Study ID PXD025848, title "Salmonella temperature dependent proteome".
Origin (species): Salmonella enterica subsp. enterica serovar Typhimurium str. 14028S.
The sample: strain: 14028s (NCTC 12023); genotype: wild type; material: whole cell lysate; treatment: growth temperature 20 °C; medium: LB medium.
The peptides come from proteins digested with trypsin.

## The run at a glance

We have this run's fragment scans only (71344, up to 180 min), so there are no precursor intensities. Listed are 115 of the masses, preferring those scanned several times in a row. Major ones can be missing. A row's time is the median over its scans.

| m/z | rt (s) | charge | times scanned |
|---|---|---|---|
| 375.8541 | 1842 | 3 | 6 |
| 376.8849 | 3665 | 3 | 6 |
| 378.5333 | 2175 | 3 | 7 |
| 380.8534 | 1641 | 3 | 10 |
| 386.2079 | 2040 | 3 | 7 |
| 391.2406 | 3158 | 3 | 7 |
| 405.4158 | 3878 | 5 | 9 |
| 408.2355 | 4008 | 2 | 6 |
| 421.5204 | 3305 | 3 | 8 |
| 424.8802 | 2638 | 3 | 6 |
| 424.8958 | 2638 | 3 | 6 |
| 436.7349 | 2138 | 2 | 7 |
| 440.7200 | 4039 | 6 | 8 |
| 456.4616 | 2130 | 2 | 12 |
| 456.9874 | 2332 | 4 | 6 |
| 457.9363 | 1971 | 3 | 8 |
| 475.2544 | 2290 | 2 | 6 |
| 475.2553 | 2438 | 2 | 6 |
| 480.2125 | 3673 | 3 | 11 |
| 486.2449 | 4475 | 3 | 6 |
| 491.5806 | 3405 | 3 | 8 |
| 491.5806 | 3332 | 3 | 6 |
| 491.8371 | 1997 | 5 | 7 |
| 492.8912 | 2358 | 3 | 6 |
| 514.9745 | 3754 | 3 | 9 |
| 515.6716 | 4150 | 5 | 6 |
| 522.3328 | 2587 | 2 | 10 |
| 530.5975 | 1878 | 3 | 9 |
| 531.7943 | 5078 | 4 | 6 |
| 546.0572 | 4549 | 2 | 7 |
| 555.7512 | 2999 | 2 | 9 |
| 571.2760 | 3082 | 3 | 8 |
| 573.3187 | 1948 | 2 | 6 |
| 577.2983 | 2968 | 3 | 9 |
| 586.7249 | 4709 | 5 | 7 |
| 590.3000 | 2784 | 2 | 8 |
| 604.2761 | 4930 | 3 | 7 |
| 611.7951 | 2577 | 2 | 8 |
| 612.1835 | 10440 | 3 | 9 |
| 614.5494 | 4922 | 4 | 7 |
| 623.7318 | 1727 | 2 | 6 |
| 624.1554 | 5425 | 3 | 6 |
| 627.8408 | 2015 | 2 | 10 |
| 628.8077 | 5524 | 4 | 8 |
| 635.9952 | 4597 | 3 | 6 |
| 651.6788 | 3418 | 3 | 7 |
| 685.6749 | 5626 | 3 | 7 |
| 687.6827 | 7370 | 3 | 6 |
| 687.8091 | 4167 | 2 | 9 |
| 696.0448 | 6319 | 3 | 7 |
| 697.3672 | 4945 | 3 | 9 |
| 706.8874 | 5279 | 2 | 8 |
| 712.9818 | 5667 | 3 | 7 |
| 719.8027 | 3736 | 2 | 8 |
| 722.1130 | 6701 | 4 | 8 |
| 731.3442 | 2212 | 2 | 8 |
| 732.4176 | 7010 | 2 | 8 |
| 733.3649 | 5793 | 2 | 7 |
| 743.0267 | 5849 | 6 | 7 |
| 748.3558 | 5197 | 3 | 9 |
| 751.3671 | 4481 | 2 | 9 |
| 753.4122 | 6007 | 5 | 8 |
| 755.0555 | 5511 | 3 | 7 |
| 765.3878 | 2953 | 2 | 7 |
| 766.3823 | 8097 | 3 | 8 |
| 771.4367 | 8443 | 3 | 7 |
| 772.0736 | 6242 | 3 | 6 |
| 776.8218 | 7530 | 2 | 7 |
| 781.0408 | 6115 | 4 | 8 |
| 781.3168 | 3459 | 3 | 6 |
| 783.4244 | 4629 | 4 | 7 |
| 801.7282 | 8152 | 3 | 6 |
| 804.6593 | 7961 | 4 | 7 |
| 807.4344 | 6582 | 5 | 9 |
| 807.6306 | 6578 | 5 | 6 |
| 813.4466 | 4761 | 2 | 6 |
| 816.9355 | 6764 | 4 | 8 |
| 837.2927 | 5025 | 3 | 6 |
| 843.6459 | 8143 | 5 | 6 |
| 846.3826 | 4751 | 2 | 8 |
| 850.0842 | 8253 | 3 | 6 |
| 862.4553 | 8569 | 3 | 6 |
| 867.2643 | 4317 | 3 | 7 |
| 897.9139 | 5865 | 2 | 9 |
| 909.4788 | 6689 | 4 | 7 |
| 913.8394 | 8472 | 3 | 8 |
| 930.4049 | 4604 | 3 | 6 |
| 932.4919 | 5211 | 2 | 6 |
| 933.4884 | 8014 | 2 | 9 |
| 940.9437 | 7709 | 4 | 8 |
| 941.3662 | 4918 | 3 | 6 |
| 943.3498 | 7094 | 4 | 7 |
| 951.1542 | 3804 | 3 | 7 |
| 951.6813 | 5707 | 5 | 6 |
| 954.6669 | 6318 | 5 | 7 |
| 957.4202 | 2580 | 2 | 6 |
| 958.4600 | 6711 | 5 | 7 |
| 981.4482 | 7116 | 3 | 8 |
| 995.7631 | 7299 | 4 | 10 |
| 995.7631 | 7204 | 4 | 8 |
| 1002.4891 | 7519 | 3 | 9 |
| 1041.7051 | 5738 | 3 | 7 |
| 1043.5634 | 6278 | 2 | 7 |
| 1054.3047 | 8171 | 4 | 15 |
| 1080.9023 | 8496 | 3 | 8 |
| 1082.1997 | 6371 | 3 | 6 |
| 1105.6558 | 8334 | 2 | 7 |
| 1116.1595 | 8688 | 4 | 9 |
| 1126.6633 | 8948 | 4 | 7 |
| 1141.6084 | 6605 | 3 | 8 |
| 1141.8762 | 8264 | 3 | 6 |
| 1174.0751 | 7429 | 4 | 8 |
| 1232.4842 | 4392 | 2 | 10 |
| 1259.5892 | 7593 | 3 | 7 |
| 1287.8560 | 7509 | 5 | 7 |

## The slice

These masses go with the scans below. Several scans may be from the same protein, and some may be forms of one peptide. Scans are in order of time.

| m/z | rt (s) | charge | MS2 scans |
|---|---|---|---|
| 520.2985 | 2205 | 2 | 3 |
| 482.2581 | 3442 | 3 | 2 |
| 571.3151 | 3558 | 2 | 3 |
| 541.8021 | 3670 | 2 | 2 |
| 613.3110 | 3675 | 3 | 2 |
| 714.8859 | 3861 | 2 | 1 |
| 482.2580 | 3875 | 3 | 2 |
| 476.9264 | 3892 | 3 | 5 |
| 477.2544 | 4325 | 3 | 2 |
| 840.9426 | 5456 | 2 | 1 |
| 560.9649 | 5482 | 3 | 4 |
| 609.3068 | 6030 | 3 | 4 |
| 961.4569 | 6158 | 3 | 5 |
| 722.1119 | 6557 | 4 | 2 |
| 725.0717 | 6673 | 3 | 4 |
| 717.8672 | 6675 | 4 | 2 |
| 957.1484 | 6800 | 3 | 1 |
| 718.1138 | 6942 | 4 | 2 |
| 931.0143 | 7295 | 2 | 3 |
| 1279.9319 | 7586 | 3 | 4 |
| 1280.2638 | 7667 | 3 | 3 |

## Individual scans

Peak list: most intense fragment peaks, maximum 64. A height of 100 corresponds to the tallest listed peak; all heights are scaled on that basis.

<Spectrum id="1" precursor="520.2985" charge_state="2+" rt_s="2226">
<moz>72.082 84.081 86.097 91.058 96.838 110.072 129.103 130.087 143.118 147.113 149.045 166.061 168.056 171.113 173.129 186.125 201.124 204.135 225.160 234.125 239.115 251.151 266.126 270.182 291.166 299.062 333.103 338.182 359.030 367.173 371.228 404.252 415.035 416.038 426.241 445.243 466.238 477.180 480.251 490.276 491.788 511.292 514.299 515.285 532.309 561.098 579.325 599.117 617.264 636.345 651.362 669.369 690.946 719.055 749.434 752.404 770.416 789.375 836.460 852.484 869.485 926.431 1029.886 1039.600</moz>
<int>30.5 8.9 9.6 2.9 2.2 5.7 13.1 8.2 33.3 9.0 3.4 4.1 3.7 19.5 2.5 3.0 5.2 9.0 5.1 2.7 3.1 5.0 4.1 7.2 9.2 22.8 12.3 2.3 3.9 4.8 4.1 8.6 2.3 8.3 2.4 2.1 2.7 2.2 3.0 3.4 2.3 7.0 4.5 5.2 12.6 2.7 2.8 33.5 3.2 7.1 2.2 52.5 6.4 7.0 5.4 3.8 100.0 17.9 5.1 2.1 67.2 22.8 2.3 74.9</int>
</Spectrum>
Suggested sequence: GLVTHQLSGK
How sure: very high, 99%
Other candidates: nothing close
Labelled peaks:
72.08	immonium V
84.08	immonium K-NH3
86.10	immonium L/I
110.07	immonium H
129.10	y1-H2O
130.09	y1-NH3
143.12	a2
147.11	y1
171.11	b2
173.13	VT-CO internal
186.13	y2-H2O
201.12	VT internal
204.14	y2
239.12	TH internal
266.13	HQ internal
270.18	b3
291.17	y3
338.18	VTH internal
367.17	THQ internal
371.23	b4
404.25	y4
426.24	y8-H2O 2+
466.24	VTHQ internal
490.28	b5-H2O
491.79	y9 2+
511.29	prec-H2O 2+
514.30	y5-H2O
515.29	y5-NH3
532.31	y5
636.35	b6
651.36	y6-H2O
669.37	y6
749.43	b7
752.40	y7-H2O
770.42	y7
836.46	b8
869.49	y8

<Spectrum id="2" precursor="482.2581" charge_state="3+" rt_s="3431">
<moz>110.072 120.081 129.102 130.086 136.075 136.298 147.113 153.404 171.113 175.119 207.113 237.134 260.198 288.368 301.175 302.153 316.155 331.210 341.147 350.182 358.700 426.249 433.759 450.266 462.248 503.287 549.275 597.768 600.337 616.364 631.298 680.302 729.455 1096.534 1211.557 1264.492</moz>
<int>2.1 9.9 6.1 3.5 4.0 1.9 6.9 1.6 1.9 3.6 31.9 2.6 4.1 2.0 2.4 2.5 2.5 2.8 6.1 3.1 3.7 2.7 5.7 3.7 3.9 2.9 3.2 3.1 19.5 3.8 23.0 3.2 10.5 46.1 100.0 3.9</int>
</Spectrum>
Suggested sequence: M[Oxidation]RVNNLTPQDLK
How sure: high, 90%
Other candidates: nothing close
Labelled peaks:
129.10	y1-H2O
130.09	y1-NH3
147.11	y1
260.20	y2
316.16	b5 2+
503.29	y4
600.34	y5
631.30	b5
Likely interfering peptide: SFDGRGNYSMGVR, charge 3, m/z 482.56; its peaks: y1 175.12, y3 331.21, y4 462.25, y10 1096.53, y11 1211.56

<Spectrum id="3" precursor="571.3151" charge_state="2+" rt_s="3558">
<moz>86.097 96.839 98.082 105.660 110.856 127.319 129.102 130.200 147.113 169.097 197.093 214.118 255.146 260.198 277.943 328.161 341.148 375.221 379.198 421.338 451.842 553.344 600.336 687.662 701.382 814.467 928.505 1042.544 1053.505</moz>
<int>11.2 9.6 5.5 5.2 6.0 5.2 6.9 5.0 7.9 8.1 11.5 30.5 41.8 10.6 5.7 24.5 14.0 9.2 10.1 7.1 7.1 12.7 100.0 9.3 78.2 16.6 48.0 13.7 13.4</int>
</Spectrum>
Against scan 2, this peptide measures about 303.14 Da lighter. Shared peaks include that scan's y1, y2 and y5. Shifted by that mass: that scan's b5 to 328.16 (b3 here).
Suggested sequence: VNNLTPQDLK
How sure: very high, 99%
Other candidates: nothing close
Labelled peaks:
86.10	immonium L/I
129.10	y1-H2O
147.11	y1
197.09	b2-NH3
214.12	b2
260.20	y2
328.16	b3
341.15	PQD internal
375.22	y3
600.34	y5
701.38	y6
814.47	y7
928.51	y8
1042.54	y9

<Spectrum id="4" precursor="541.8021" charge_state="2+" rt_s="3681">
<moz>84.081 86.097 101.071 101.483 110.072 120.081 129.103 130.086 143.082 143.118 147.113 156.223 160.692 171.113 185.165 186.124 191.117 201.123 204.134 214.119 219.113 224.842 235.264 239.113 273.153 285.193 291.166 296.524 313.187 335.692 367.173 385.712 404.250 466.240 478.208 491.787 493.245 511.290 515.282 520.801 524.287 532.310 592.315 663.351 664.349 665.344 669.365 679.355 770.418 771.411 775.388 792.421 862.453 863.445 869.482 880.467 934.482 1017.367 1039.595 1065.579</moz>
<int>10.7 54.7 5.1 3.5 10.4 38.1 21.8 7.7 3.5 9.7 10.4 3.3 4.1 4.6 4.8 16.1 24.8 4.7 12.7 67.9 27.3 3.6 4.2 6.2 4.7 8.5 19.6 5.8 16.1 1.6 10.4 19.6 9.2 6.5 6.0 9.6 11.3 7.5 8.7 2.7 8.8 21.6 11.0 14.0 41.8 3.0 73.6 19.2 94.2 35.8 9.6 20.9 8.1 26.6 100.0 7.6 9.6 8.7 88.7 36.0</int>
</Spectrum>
Relative to scan 1, this peptide measures about 43.01 Da heavier. Shared peaks include that scan's y2, y3, y4, y5, y6, y7, y8 and y9 2+. Shifted by that mass: that scan's b2 to 214.12, b3 to 313.19, b6 to 679.36.
Suggested sequence: [Carbamyl]-GLVTHQLSGK
How sure: high, 90%
Other candidates: nothing close
Labelled peaks:
84.08	immonium K-NH3
86.10	immonium L/I
101.07	immonium Q
110.07	immonium H
129.10	y1-H2O
130.09	y1-NH3
147.11	y1
186.12	a2
201.12	VT internal
204.13	y2
214.12	b2
239.11	TH internal
273.15	y3-H2O
285.19	a3
291.17	y3
313.19	b3
367.17	THQ internal
385.71	y7 2+
404.25	y4
466.24	VTHQ internal
491.79	y9 2+
515.28	y5-NH3
532.31	y5
669.37	y6
679.36	b6
770.42	y7
869.48	y8

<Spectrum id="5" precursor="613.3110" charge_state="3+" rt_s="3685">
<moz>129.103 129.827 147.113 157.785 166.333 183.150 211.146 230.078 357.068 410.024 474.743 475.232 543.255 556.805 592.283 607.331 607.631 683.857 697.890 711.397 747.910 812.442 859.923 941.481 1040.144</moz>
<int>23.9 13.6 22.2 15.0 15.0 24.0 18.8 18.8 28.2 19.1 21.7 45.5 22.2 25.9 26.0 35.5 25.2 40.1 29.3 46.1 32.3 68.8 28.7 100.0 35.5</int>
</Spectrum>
Suggested sequence: NDNKPLSQETWQHLK
How sure: very high, 99%
Other candidates: nothing close
Labelled peaks:
129.10	y1-H2O
147.11	y1
183.15	PL-CO internal
211.15	PL internal
230.08	b2
607.63	prec-NH3 3+
683.86	y11 2+
711.40	y5
747.91	y12 2+
812.44	y6
941.48	y7

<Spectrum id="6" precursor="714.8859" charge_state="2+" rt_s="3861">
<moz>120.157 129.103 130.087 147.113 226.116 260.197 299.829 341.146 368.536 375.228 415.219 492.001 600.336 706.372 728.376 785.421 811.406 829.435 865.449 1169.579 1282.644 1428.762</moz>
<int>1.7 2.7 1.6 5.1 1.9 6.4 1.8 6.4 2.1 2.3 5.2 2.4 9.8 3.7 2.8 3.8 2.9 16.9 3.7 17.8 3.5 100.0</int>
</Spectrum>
Against scan 2, this peptide measures about 16.00 Da lighter. Recurring here: that scan's y1, y2 and y5.
Suggested sequence: MRVNNLTPQDLK
How sure: high, 90%
Other candidates: nothing close
Labelled peaks:
129.10	y1-H2O
130.09	y1-NH3
147.11	y1
260.20	y2
341.15	PQD internal
375.23	y3
415.22	b7 2+
600.34	y5
706.37	prec-NH3 2+
728.38	b6
829.44	b7
1169.58	b10
1282.64	b11
1428.76	prec

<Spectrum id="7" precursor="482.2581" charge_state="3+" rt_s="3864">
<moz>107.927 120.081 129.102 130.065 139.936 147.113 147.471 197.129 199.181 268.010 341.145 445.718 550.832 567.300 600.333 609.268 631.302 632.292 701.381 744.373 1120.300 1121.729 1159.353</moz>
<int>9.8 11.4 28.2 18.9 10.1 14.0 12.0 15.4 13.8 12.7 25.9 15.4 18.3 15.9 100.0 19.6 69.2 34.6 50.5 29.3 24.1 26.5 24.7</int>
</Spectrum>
The same precursor as scan 2, but 7 min later. Shared peaks include that scan's b5, y1 and y5.
Suggested sequence: M[Oxidation]RVNNLTPQDLK
How sure: high, 90%
Other candidates: nothing close
Labelled peaks:
129.10	y1-H2O
147.11	y1
341.15	PQD internal
567.30	b5-CH4SO
600.33	y5
631.30	b5
701.38	y6
744.37	b6

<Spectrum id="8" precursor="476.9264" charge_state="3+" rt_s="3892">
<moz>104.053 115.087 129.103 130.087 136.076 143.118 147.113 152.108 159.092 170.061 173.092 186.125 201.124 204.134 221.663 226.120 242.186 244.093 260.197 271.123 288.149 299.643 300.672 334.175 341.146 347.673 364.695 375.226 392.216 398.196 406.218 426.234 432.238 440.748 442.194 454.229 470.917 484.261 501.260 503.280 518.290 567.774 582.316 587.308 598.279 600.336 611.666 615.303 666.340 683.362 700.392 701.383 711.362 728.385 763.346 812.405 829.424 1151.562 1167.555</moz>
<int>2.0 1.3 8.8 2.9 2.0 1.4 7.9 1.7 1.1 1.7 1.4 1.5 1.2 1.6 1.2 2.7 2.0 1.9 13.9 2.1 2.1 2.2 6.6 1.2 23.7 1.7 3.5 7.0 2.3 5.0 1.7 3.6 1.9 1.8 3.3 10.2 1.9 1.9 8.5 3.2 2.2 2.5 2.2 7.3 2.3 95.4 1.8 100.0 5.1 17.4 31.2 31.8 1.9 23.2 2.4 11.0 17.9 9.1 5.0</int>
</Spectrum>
Same neutral mass as scan 6, in a different charge state. Shared peaks include scan 6's b6, y1, y2, y3 and y5.
Suggested sequence: MRVNNLTPQDLK
How sure: very high, 99%
Other candidates: nothing close
Labelled peaks:
104.05	immonium M
129.10	y1-H2O
130.09	y1-NH3
147.11	y1
226.12	PQ internal
242.19	y2-H2O
244.09	QD internal
260.20	y2
271.12	b2-NH3
288.15	b2
299.64	b5-NH3 2+
300.67	y5 2+
341.15	PQD internal
364.70	b6 2+
375.23	y3
406.22	b7-H2O 2+
426.23	NLTP internal
442.19	TPQD internal
454.23	PQDL internal
484.26	RVNN internal
501.26	b4
503.28	y4
587.31	a5
598.28	b5-NH3
600.34	y5
615.30	b5
700.39	a6
701.38	y6
711.36	b6-NH3
728.39	b6
812.41	b7-NH3
1151.56	b10-H2O

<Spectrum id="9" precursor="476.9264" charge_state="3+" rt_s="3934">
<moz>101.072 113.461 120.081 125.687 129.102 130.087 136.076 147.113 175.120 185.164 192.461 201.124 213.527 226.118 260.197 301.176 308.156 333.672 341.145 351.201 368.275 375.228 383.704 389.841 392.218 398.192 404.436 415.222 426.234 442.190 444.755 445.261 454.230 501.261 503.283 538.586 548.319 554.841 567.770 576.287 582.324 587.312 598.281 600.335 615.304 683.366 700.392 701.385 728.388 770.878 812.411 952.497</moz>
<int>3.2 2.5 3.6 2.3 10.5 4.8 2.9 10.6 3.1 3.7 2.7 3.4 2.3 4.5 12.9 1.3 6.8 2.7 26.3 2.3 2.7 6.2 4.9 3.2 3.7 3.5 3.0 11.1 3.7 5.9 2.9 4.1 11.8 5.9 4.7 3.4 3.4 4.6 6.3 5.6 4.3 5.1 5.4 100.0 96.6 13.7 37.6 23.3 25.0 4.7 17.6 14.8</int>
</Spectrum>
The same precursor as scan 8. Recurring here: that scan's b5, b6, y1, y2, y3, y4, y5 and y6.
Suggested sequence: MRVNNLTPQDLK
How sure: very high, 99%
Other candidates: nothing close
Labelled peaks:
101.07	immonium Q
129.10	y1-H2O
130.09	y1-NH3
147.11	y1
226.12	PQ internal
260.20	y2
308.16	b5 2+
341.15	PQD internal
375.23	y3
415.22	b7 2+
426.23	NLTP internal
454.23	PQDL internal
501.26	b4
503.28	y4
576.29	b10-H2O 2+
582.32	y5-H2O
587.31	a5
598.28	b5-NH3
600.34	y5
615.30	b5
700.39	a6
701.39	y6
728.39	b6
812.41	b7-NH3

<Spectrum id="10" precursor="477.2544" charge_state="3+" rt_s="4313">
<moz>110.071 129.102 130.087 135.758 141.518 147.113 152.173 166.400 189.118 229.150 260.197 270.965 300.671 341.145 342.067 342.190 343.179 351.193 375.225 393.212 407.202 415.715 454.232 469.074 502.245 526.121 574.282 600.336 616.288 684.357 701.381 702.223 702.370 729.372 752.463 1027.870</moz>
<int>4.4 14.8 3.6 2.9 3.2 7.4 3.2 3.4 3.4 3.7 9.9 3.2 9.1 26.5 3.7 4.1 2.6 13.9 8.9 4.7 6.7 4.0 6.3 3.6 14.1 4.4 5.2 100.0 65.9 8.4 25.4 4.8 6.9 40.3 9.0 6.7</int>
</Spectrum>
Compared with scan 8, this peptide measures about 0.98 Da heavier. The peaks in common include scan 8's y1, y2, y3, y5, y5 2+ and y6. Moved by the same mass: that scan's b4 to 502.25, b5 to 616.29, b6 to 729.37.
Suggested sequence: MRVN[Deamidated]NLTPQDLK
How sure: high, 95%
Other candidates: nothing close
Labelled peaks:
129.10	y1-H2O
130.09	y1-NH3
147.11	y1
260.20	y2
300.67	y5 2+
341.15	PQD internal
342.19	y6-H2O 2+
351.19	y6 2+
375.23	y3
407.20	b7-NH3 2+
415.72	b7 2+
454.23	PQDL internal
502.25	b4
600.34	y5
616.29	b5
684.36	y6-NH3
701.38	y6
729.37	b6

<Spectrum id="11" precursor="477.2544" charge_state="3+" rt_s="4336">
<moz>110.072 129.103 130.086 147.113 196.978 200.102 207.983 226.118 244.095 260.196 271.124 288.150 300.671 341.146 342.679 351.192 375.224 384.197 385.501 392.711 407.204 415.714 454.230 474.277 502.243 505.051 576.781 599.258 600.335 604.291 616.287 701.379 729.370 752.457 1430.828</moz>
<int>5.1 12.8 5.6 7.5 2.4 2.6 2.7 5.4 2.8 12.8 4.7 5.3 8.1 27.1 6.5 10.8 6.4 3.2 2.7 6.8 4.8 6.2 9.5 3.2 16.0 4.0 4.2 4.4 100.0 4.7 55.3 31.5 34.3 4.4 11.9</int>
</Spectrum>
The same precursor as scan 10 and at about the same time. The peaks in common include scan 10's b7 2+, y1, y2, y3, y5, y5 2+, y6 and y6 2+.
Suggested sequence: MRVN[Deamidated]NLTPQDLK
How sure: high, 90%
Other candidates: MRVNN[Deamidated]LTPQDLK, very low, 5%
Localization is not certain.
Labelled peaks, assuming the first:
129.10	y1-H2O
130.09	y1-NH3
147.11	y1
226.12	PQ internal
260.20	y2
271.12	b2-NH3
288.15	b2
300.67	y5 2+
341.15	PQD internal
342.68	y6-NH3 2+
351.19	y6 2+
375.22	y3
407.20	b7-NH3 2+
415.71	b7 2+
454.23	PQDL internal
502.24	b4
576.78	b10-H2O 2+
599.26	b5-NH3
600.34	y5
616.29	b5
701.38	y6
729.37	b6

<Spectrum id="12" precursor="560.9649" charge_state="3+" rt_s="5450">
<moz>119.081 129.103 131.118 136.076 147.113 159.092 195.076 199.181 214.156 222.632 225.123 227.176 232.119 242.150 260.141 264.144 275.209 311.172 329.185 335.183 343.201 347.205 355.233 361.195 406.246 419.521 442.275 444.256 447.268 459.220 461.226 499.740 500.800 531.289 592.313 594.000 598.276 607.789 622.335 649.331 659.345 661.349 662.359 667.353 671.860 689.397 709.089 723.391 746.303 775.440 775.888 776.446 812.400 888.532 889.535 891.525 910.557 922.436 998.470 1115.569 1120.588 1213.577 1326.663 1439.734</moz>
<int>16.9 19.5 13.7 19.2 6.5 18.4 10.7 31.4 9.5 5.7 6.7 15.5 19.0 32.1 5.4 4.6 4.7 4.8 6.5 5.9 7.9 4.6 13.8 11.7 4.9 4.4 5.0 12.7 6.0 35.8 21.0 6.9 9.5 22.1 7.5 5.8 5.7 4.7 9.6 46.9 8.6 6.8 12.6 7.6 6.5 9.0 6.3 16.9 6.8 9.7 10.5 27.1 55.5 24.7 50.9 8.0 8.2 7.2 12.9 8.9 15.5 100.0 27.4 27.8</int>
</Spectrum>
Suggested sequence: IQLIGGTWYGGEMKK
How sure: very high, 99%
Other candidates: nothing close
Labelled peaks:
129.10	y1-H2O
136.08	immonium Y
147.11	y1
159.09	immonium W
214.16	a2
225.12	b2-NH3
242.15	b2
260.14	MK internal
275.21	y2
329.19	IGGT internal
355.23	b3
406.25	y3
499.74	y8 2+
592.31	y5
598.28	y11-H2O 2+
649.33	y6
775.89	y14-NH3 2+
812.40	y7
998.47	y8
1213.58	y11
1326.66	y12
1439.73	y13
Likely interfering peptide: LLIVKDIDIQSPTAR, charge 3, m/z 561.33; its peaks: b2 227.18, y3 347.21, y4 444.26, y5 531.29, y6 659.35, b8 910.56, y10 1115.57

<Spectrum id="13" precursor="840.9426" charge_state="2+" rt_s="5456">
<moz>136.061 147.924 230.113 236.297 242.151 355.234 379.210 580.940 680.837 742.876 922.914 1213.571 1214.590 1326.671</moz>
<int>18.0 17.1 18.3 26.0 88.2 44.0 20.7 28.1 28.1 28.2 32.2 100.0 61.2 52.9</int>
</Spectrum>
The same neutral mass as scan 12, at another charge and at about the same time. The peaks in common include scan 12's b2, b3, y11 and y12.
Suggested sequence: IQLIGGTWYGGEMKK
How sure: low, 60%
Other candidates: anything else, low, 40%
Labelled peaks:
242.15	b2
355.23	b3
1213.57	y11
1326.67	y12

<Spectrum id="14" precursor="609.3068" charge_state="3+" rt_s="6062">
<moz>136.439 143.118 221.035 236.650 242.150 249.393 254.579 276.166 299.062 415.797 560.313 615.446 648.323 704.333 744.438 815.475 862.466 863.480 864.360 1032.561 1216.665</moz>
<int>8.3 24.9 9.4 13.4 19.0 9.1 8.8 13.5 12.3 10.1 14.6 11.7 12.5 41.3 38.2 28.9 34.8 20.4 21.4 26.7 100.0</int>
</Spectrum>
Suggested sequence: RLFIVDAFC[Carbamidomethyl]GANADTR
How sure: high, 90%
Other candidates: nothing close
Labelled peaks:
276.17	y2
704.33	y7
744.44	b6
815.48	b7
864.36	y8

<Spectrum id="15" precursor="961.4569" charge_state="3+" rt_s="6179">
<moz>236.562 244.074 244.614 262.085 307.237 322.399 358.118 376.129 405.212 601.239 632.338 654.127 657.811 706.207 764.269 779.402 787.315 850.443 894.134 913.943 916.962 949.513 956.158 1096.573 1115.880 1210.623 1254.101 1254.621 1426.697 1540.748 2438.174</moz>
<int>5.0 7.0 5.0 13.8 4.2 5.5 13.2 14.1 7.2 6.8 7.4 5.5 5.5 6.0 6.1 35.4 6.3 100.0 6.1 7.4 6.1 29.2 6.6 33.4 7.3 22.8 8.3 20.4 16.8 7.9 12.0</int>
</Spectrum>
Suggested sequence: C[Carbamidomethyl]TNPQWKEQGLNSENFVAFNLTER
How sure: very high, 99%
Other candidates: nothing close
Labelled peaks:
244.07	b2-H2O
262.09	b2
358.12	b3-H2O
376.13	b3
405.21	y3
601.24	b5
632.34	y5
779.40	y6
787.32	b6
850.44	y7
949.51	y8
1096.57	y9
1210.62	y10
1254.10	y21 2+
1426.70	y12
1540.75	y13

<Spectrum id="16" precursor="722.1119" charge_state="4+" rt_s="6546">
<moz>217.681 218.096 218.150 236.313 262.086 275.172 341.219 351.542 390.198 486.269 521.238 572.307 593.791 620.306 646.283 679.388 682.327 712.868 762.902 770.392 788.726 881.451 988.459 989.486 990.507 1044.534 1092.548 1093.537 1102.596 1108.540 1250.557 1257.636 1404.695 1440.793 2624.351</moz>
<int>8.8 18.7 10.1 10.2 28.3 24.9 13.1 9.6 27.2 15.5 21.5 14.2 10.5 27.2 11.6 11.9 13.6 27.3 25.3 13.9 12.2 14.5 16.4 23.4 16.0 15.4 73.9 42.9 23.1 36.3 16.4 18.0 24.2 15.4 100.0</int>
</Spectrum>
Suggested sequence: NM[Oxidation]FIRPTDEELVGFKPDFIVMN[Deamidated]GAK
How sure: high, 90%
Other candidates: nothing close
Labelled peaks:
218.15	y2
262.09	b2
275.17	y3
390.20	y4
521.24	y5
572.31	PDFIV internal
620.31	y6
712.87	y13 2+
788.73	y21 3+
1092.55	y10
2624.35	y23

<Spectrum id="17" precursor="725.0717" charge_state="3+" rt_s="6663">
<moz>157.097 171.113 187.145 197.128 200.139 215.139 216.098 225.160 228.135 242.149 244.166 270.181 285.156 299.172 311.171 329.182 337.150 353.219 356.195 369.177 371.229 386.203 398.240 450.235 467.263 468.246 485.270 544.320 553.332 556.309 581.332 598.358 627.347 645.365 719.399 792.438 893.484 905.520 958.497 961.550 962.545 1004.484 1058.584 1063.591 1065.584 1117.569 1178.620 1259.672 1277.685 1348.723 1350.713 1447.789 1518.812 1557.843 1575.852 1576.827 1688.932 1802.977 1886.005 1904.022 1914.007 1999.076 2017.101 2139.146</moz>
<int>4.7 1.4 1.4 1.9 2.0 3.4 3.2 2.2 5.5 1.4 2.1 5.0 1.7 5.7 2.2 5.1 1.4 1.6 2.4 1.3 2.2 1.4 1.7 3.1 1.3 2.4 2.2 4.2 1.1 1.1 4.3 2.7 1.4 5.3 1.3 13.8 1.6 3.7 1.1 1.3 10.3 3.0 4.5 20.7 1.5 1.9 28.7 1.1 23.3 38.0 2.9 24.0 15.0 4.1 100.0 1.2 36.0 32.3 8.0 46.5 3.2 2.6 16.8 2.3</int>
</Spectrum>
Suggested sequence: GVLTNLGAVAVDTGIFTGRSPK
How sure: very high, 99%
Other candidates: nothing close
Labelled peaks:
157.10	b2
171.11	LG internal
187.15	LT-CO internal
197.13	LT-H2O internal
200.14	NL-CO internal
215.14	LT internal
216.10	TN internal
228.14	NL internal
242.15	LGA internal
244.17	y2
270.18	b3
285.16	NLG internal
299.17	GAVA internal
311.17	LTN-H2O internal
329.18	LTN internal
353.22	b4-H2O
356.20	NLGA internal
371.23	b4
386.20	TNLG internal
467.26	b5-H2O
468.25	b5-NH3
485.27	b5
544.32	y5
581.33	b6-NH3
598.36	b6
645.37	y6
719.40	prec-NH3 3+
792.44	y7
893.48	y18-NH3 2+
905.52	y8
962.55	y9
1058.58	y21 2+
1063.59	y10
1178.62	y11
1259.67	y12-H2O
1277.69	y12
1348.72	y13
1447.79	y14
1557.84	y16-H2O
1575.85	y16
1688.93	y17
1802.98	y18
1886.01	y19-H2O
1904.02	y19
2017.10	y20

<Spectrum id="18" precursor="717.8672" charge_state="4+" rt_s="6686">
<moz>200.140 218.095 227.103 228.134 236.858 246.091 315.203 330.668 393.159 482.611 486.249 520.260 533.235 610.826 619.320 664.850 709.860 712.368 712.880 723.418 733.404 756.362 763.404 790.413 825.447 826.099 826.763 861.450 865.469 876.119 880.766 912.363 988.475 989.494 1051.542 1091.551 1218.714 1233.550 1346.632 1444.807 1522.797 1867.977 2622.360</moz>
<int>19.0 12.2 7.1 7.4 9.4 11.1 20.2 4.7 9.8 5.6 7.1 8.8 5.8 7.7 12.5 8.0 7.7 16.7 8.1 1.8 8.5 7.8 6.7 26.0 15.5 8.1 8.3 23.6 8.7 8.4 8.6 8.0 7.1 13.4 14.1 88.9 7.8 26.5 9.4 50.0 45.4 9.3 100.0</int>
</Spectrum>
Suggested sequence: NMFIRPTDEELVGFKPDFIVMNGAK
How sure: high, 90%
Other candidates: nothing close
Labelled peaks:
200.14	y2-H2O
218.10	a2
246.09	b2
393.16	b3
520.26	y5
619.32	y6
712.37	y13 2+
826.10	y22 3+
1091.55	y10
1233.55	b10
1346.63	b11
1522.80	y14

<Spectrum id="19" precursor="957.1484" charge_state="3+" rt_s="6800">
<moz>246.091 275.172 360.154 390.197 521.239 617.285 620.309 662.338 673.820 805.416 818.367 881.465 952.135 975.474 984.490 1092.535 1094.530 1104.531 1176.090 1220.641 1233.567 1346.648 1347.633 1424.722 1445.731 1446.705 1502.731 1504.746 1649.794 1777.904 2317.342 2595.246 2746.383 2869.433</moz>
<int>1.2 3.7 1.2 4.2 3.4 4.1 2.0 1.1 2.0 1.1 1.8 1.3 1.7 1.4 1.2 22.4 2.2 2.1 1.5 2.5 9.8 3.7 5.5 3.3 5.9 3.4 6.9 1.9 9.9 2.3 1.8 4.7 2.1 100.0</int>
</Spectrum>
Relative to scan 18, this peptide measures about 0.98 Da heavier. The peaks in common include scan 18's b2, b10 and b11. Shifted by that mass: scan 18's y5 to 521.24, y6 to 620.31, y10 to 1092.54.
Suggested sequence: NMFIRPTDEELVGFKPDFIVMN[Deamidated]GAK
How sure: very high, 99%
Other candidates: nothing close
Labelled peaks:
246.09	b2
275.17	y3
360.15	PDF internal
390.20	y4
521.24	y5
617.29	b10 2+
620.31	y6
662.34	b5
673.82	b11 2+
975.47	b8
1092.54	y10
1104.53	b9
1220.64	y11
1233.57	b10
1346.65	b11
1424.72	y13
1445.73	b12
1502.73	b13
1649.79	b14
1777.90	b15
2595.25	b22
2869.43	prec

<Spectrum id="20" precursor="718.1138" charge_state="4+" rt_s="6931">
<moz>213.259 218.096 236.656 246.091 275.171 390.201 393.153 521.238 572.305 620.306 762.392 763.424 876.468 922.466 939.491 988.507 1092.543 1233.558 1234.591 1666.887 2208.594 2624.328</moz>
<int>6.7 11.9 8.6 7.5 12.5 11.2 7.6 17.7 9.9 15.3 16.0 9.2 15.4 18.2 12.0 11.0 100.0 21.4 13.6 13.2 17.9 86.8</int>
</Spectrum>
The same neutral mass as scan 19, at another charge, but 2 min later. The peaks in common include scan 19's b2, b10, y3, y4, y5, y6 and y10.
Suggested sequence: NMFIRPTDEELVGFKPDFIVMN[Deamidated]GAK
How sure: high, 90%
Other candidates: nothing close
Labelled peaks:
218.10	a2
246.09	b2
275.17	y3
390.20	y4
393.15	b3
521.24	y5
572.31	PDFIV internal
620.31	y6
762.39	y14 2+
1092.54	y10
1233.56	b10
2624.33	y23

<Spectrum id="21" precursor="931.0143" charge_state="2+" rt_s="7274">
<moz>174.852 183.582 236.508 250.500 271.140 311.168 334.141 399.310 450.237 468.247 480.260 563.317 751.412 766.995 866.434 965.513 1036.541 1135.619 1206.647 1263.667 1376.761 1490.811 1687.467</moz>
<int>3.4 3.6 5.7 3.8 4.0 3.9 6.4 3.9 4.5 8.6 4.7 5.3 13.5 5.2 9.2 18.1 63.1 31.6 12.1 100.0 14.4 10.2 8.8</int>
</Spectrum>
Against scan 17, the neutral mass is about 312.18 Da lighter. Moved by the same mass: that scan's y7 to 480.26 (y4 here), y10 to 751.41 (y7 here), y11 to 866.43 (y8 here), y12 to 965.51 (y9 here), y13 to 1036.54 (y10 here).
Suggested sequence: GVLTNLGAVAVDTGIFTGR
How sure: very high, 99%
Other candidates: nothing close
Labelled peaks:
468.25	b5-NH3
480.26	y4
751.41	y7
866.43	y8
965.51	y9
1036.54	y10
1135.62	y11
1206.65	y12
1263.67	y13
1376.76	y14
1490.81	y15

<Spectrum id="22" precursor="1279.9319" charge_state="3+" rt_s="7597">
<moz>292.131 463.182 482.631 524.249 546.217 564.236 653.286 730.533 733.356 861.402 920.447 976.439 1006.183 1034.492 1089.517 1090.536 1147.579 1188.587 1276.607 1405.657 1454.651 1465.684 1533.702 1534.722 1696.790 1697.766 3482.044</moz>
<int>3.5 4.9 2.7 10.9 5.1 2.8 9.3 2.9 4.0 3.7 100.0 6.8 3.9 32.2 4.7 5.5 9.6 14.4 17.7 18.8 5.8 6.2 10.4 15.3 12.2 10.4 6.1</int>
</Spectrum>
Suggested sequence: AYGINDVQDIVYNPSYDTLYQEELNPGLEGYER
How sure: very high, 99%
Other candidates: nothing close
Labelled peaks:
292.13	b3
463.18	PSYD internal
524.25	y4
653.29	y5
733.36	b7
861.40	b8
920.45	y8
976.44	b9
1034.49	y9
1089.52	b10
1147.58	y10
1188.59	b11
1276.61	y11
1405.66	y12
1465.68	b13
1533.70	y13
1696.79	y14

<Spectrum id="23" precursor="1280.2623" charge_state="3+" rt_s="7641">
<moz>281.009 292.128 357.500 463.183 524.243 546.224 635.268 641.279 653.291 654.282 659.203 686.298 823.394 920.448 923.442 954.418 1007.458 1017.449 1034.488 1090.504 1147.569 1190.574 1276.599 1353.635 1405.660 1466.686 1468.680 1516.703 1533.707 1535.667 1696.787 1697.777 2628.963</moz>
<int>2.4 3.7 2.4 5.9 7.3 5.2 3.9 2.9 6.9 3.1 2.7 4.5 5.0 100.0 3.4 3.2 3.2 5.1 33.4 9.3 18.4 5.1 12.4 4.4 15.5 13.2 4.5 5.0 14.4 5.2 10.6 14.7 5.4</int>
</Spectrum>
Relative to scan 22, this peptide measures about 0.99 Da heavier. Recurring here: that scan's y5, y8, y9, y10, y11, y12, y13 and y14. Shifted by that mass: that scan's b10 to 1090.50, b13 to 1466.69.
Suggested sequence: AYGIN[Deamidated]DVQDIVYNPSYDTLYQEELNPGLEGYER
How sure: high, 85%
Other candidates: anything else, very low, 15%
Labelled peaks:
292.13	b3
463.18	PSYD internal
524.24	y4
635.27	b6
653.29	y5
823.39	y7
920.45	y8
1017.45	y9-NH3
1034.49	y9
1090.50	b10
1147.57	y10
1276.60	y11
1405.66	y12
1466.69	b13
1516.70	y13-NH3
1533.71	y13
1696.79	y14
1697.78	y14 M+1

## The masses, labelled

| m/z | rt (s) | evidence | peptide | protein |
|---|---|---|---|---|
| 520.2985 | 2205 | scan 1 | GLVTHQLSGK | pckA |
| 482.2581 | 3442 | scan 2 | M[Oxidation]RVNNLTPQDLK | pckA |
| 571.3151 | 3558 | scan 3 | VNNLTPQDLK | pckA |
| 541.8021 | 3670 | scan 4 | [Carbamyl]-GLVTHQLSGK | pckA |
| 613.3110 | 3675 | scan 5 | NDNKPLSQETWQHLK | pckA |
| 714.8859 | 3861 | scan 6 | MRVNNLTPQDLK | pckA |
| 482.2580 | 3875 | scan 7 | M[Oxidation]RVNNLTPQDLK | pckA |
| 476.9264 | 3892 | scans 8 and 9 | MRVNNLTPQDLK | pckA |
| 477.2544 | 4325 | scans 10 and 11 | MRVN[Deamidated]NLTPQDLK | pckA |
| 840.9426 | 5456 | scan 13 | IQLIGGTWYGGEMKK (uncertain) | pckA, if the peptide is right |
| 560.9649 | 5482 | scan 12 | IQLIGGTWYGGEMKK | pckA |
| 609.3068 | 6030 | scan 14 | RLFIVDAFC[Carbamidomethyl]GANADTR | pckA |
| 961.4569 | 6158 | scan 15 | C[Carbamidomethyl]TNPQWKEQGLNSENFVAFNLTER | pckA |
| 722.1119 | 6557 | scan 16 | NM[Oxidation]FIRPTDEELVGFKPDFIVMN[Deamidated]GAK | pckA |
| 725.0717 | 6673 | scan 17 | GVLTNLGAVAVDTGIFTGRSPK | pckA |
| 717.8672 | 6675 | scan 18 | NMFIRPTDEELVGFKPDFIVMNGAK | pckA |
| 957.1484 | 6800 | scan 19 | NMFIRPTDEELVGFKPDFIVMN[Deamidated]GAK | pckA |
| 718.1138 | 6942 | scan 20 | NMFIRPTDEELVGFKPDFIVMN[Deamidated]GAK | pckA |
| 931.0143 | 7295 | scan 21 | GVLTNLGAVAVDTGIFTGR | pckA |
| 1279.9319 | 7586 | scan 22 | AYGINDVQDIVYNPSYDTLYQEELNPGLEGYER | pckA |
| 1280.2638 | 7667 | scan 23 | AYGIN[Deamidated]DVQDIVYNPSYDTLYQEELNPGLEGYER | pckA |

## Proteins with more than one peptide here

- Scans 1, 2, 3, 4, 5, 6, 7, 8, 9, 10, 11, 12, 14, 15, 16, 17, 18, 19, 20, 21, 22 and 23: 11 peptides of Phosphoenolpyruvate carboxykinase (ATP) (pckA, Q8Z216). These scans cover residues 1-67, 91-131 and 149-212 of its 539 residues. Scan 13 may belong here too.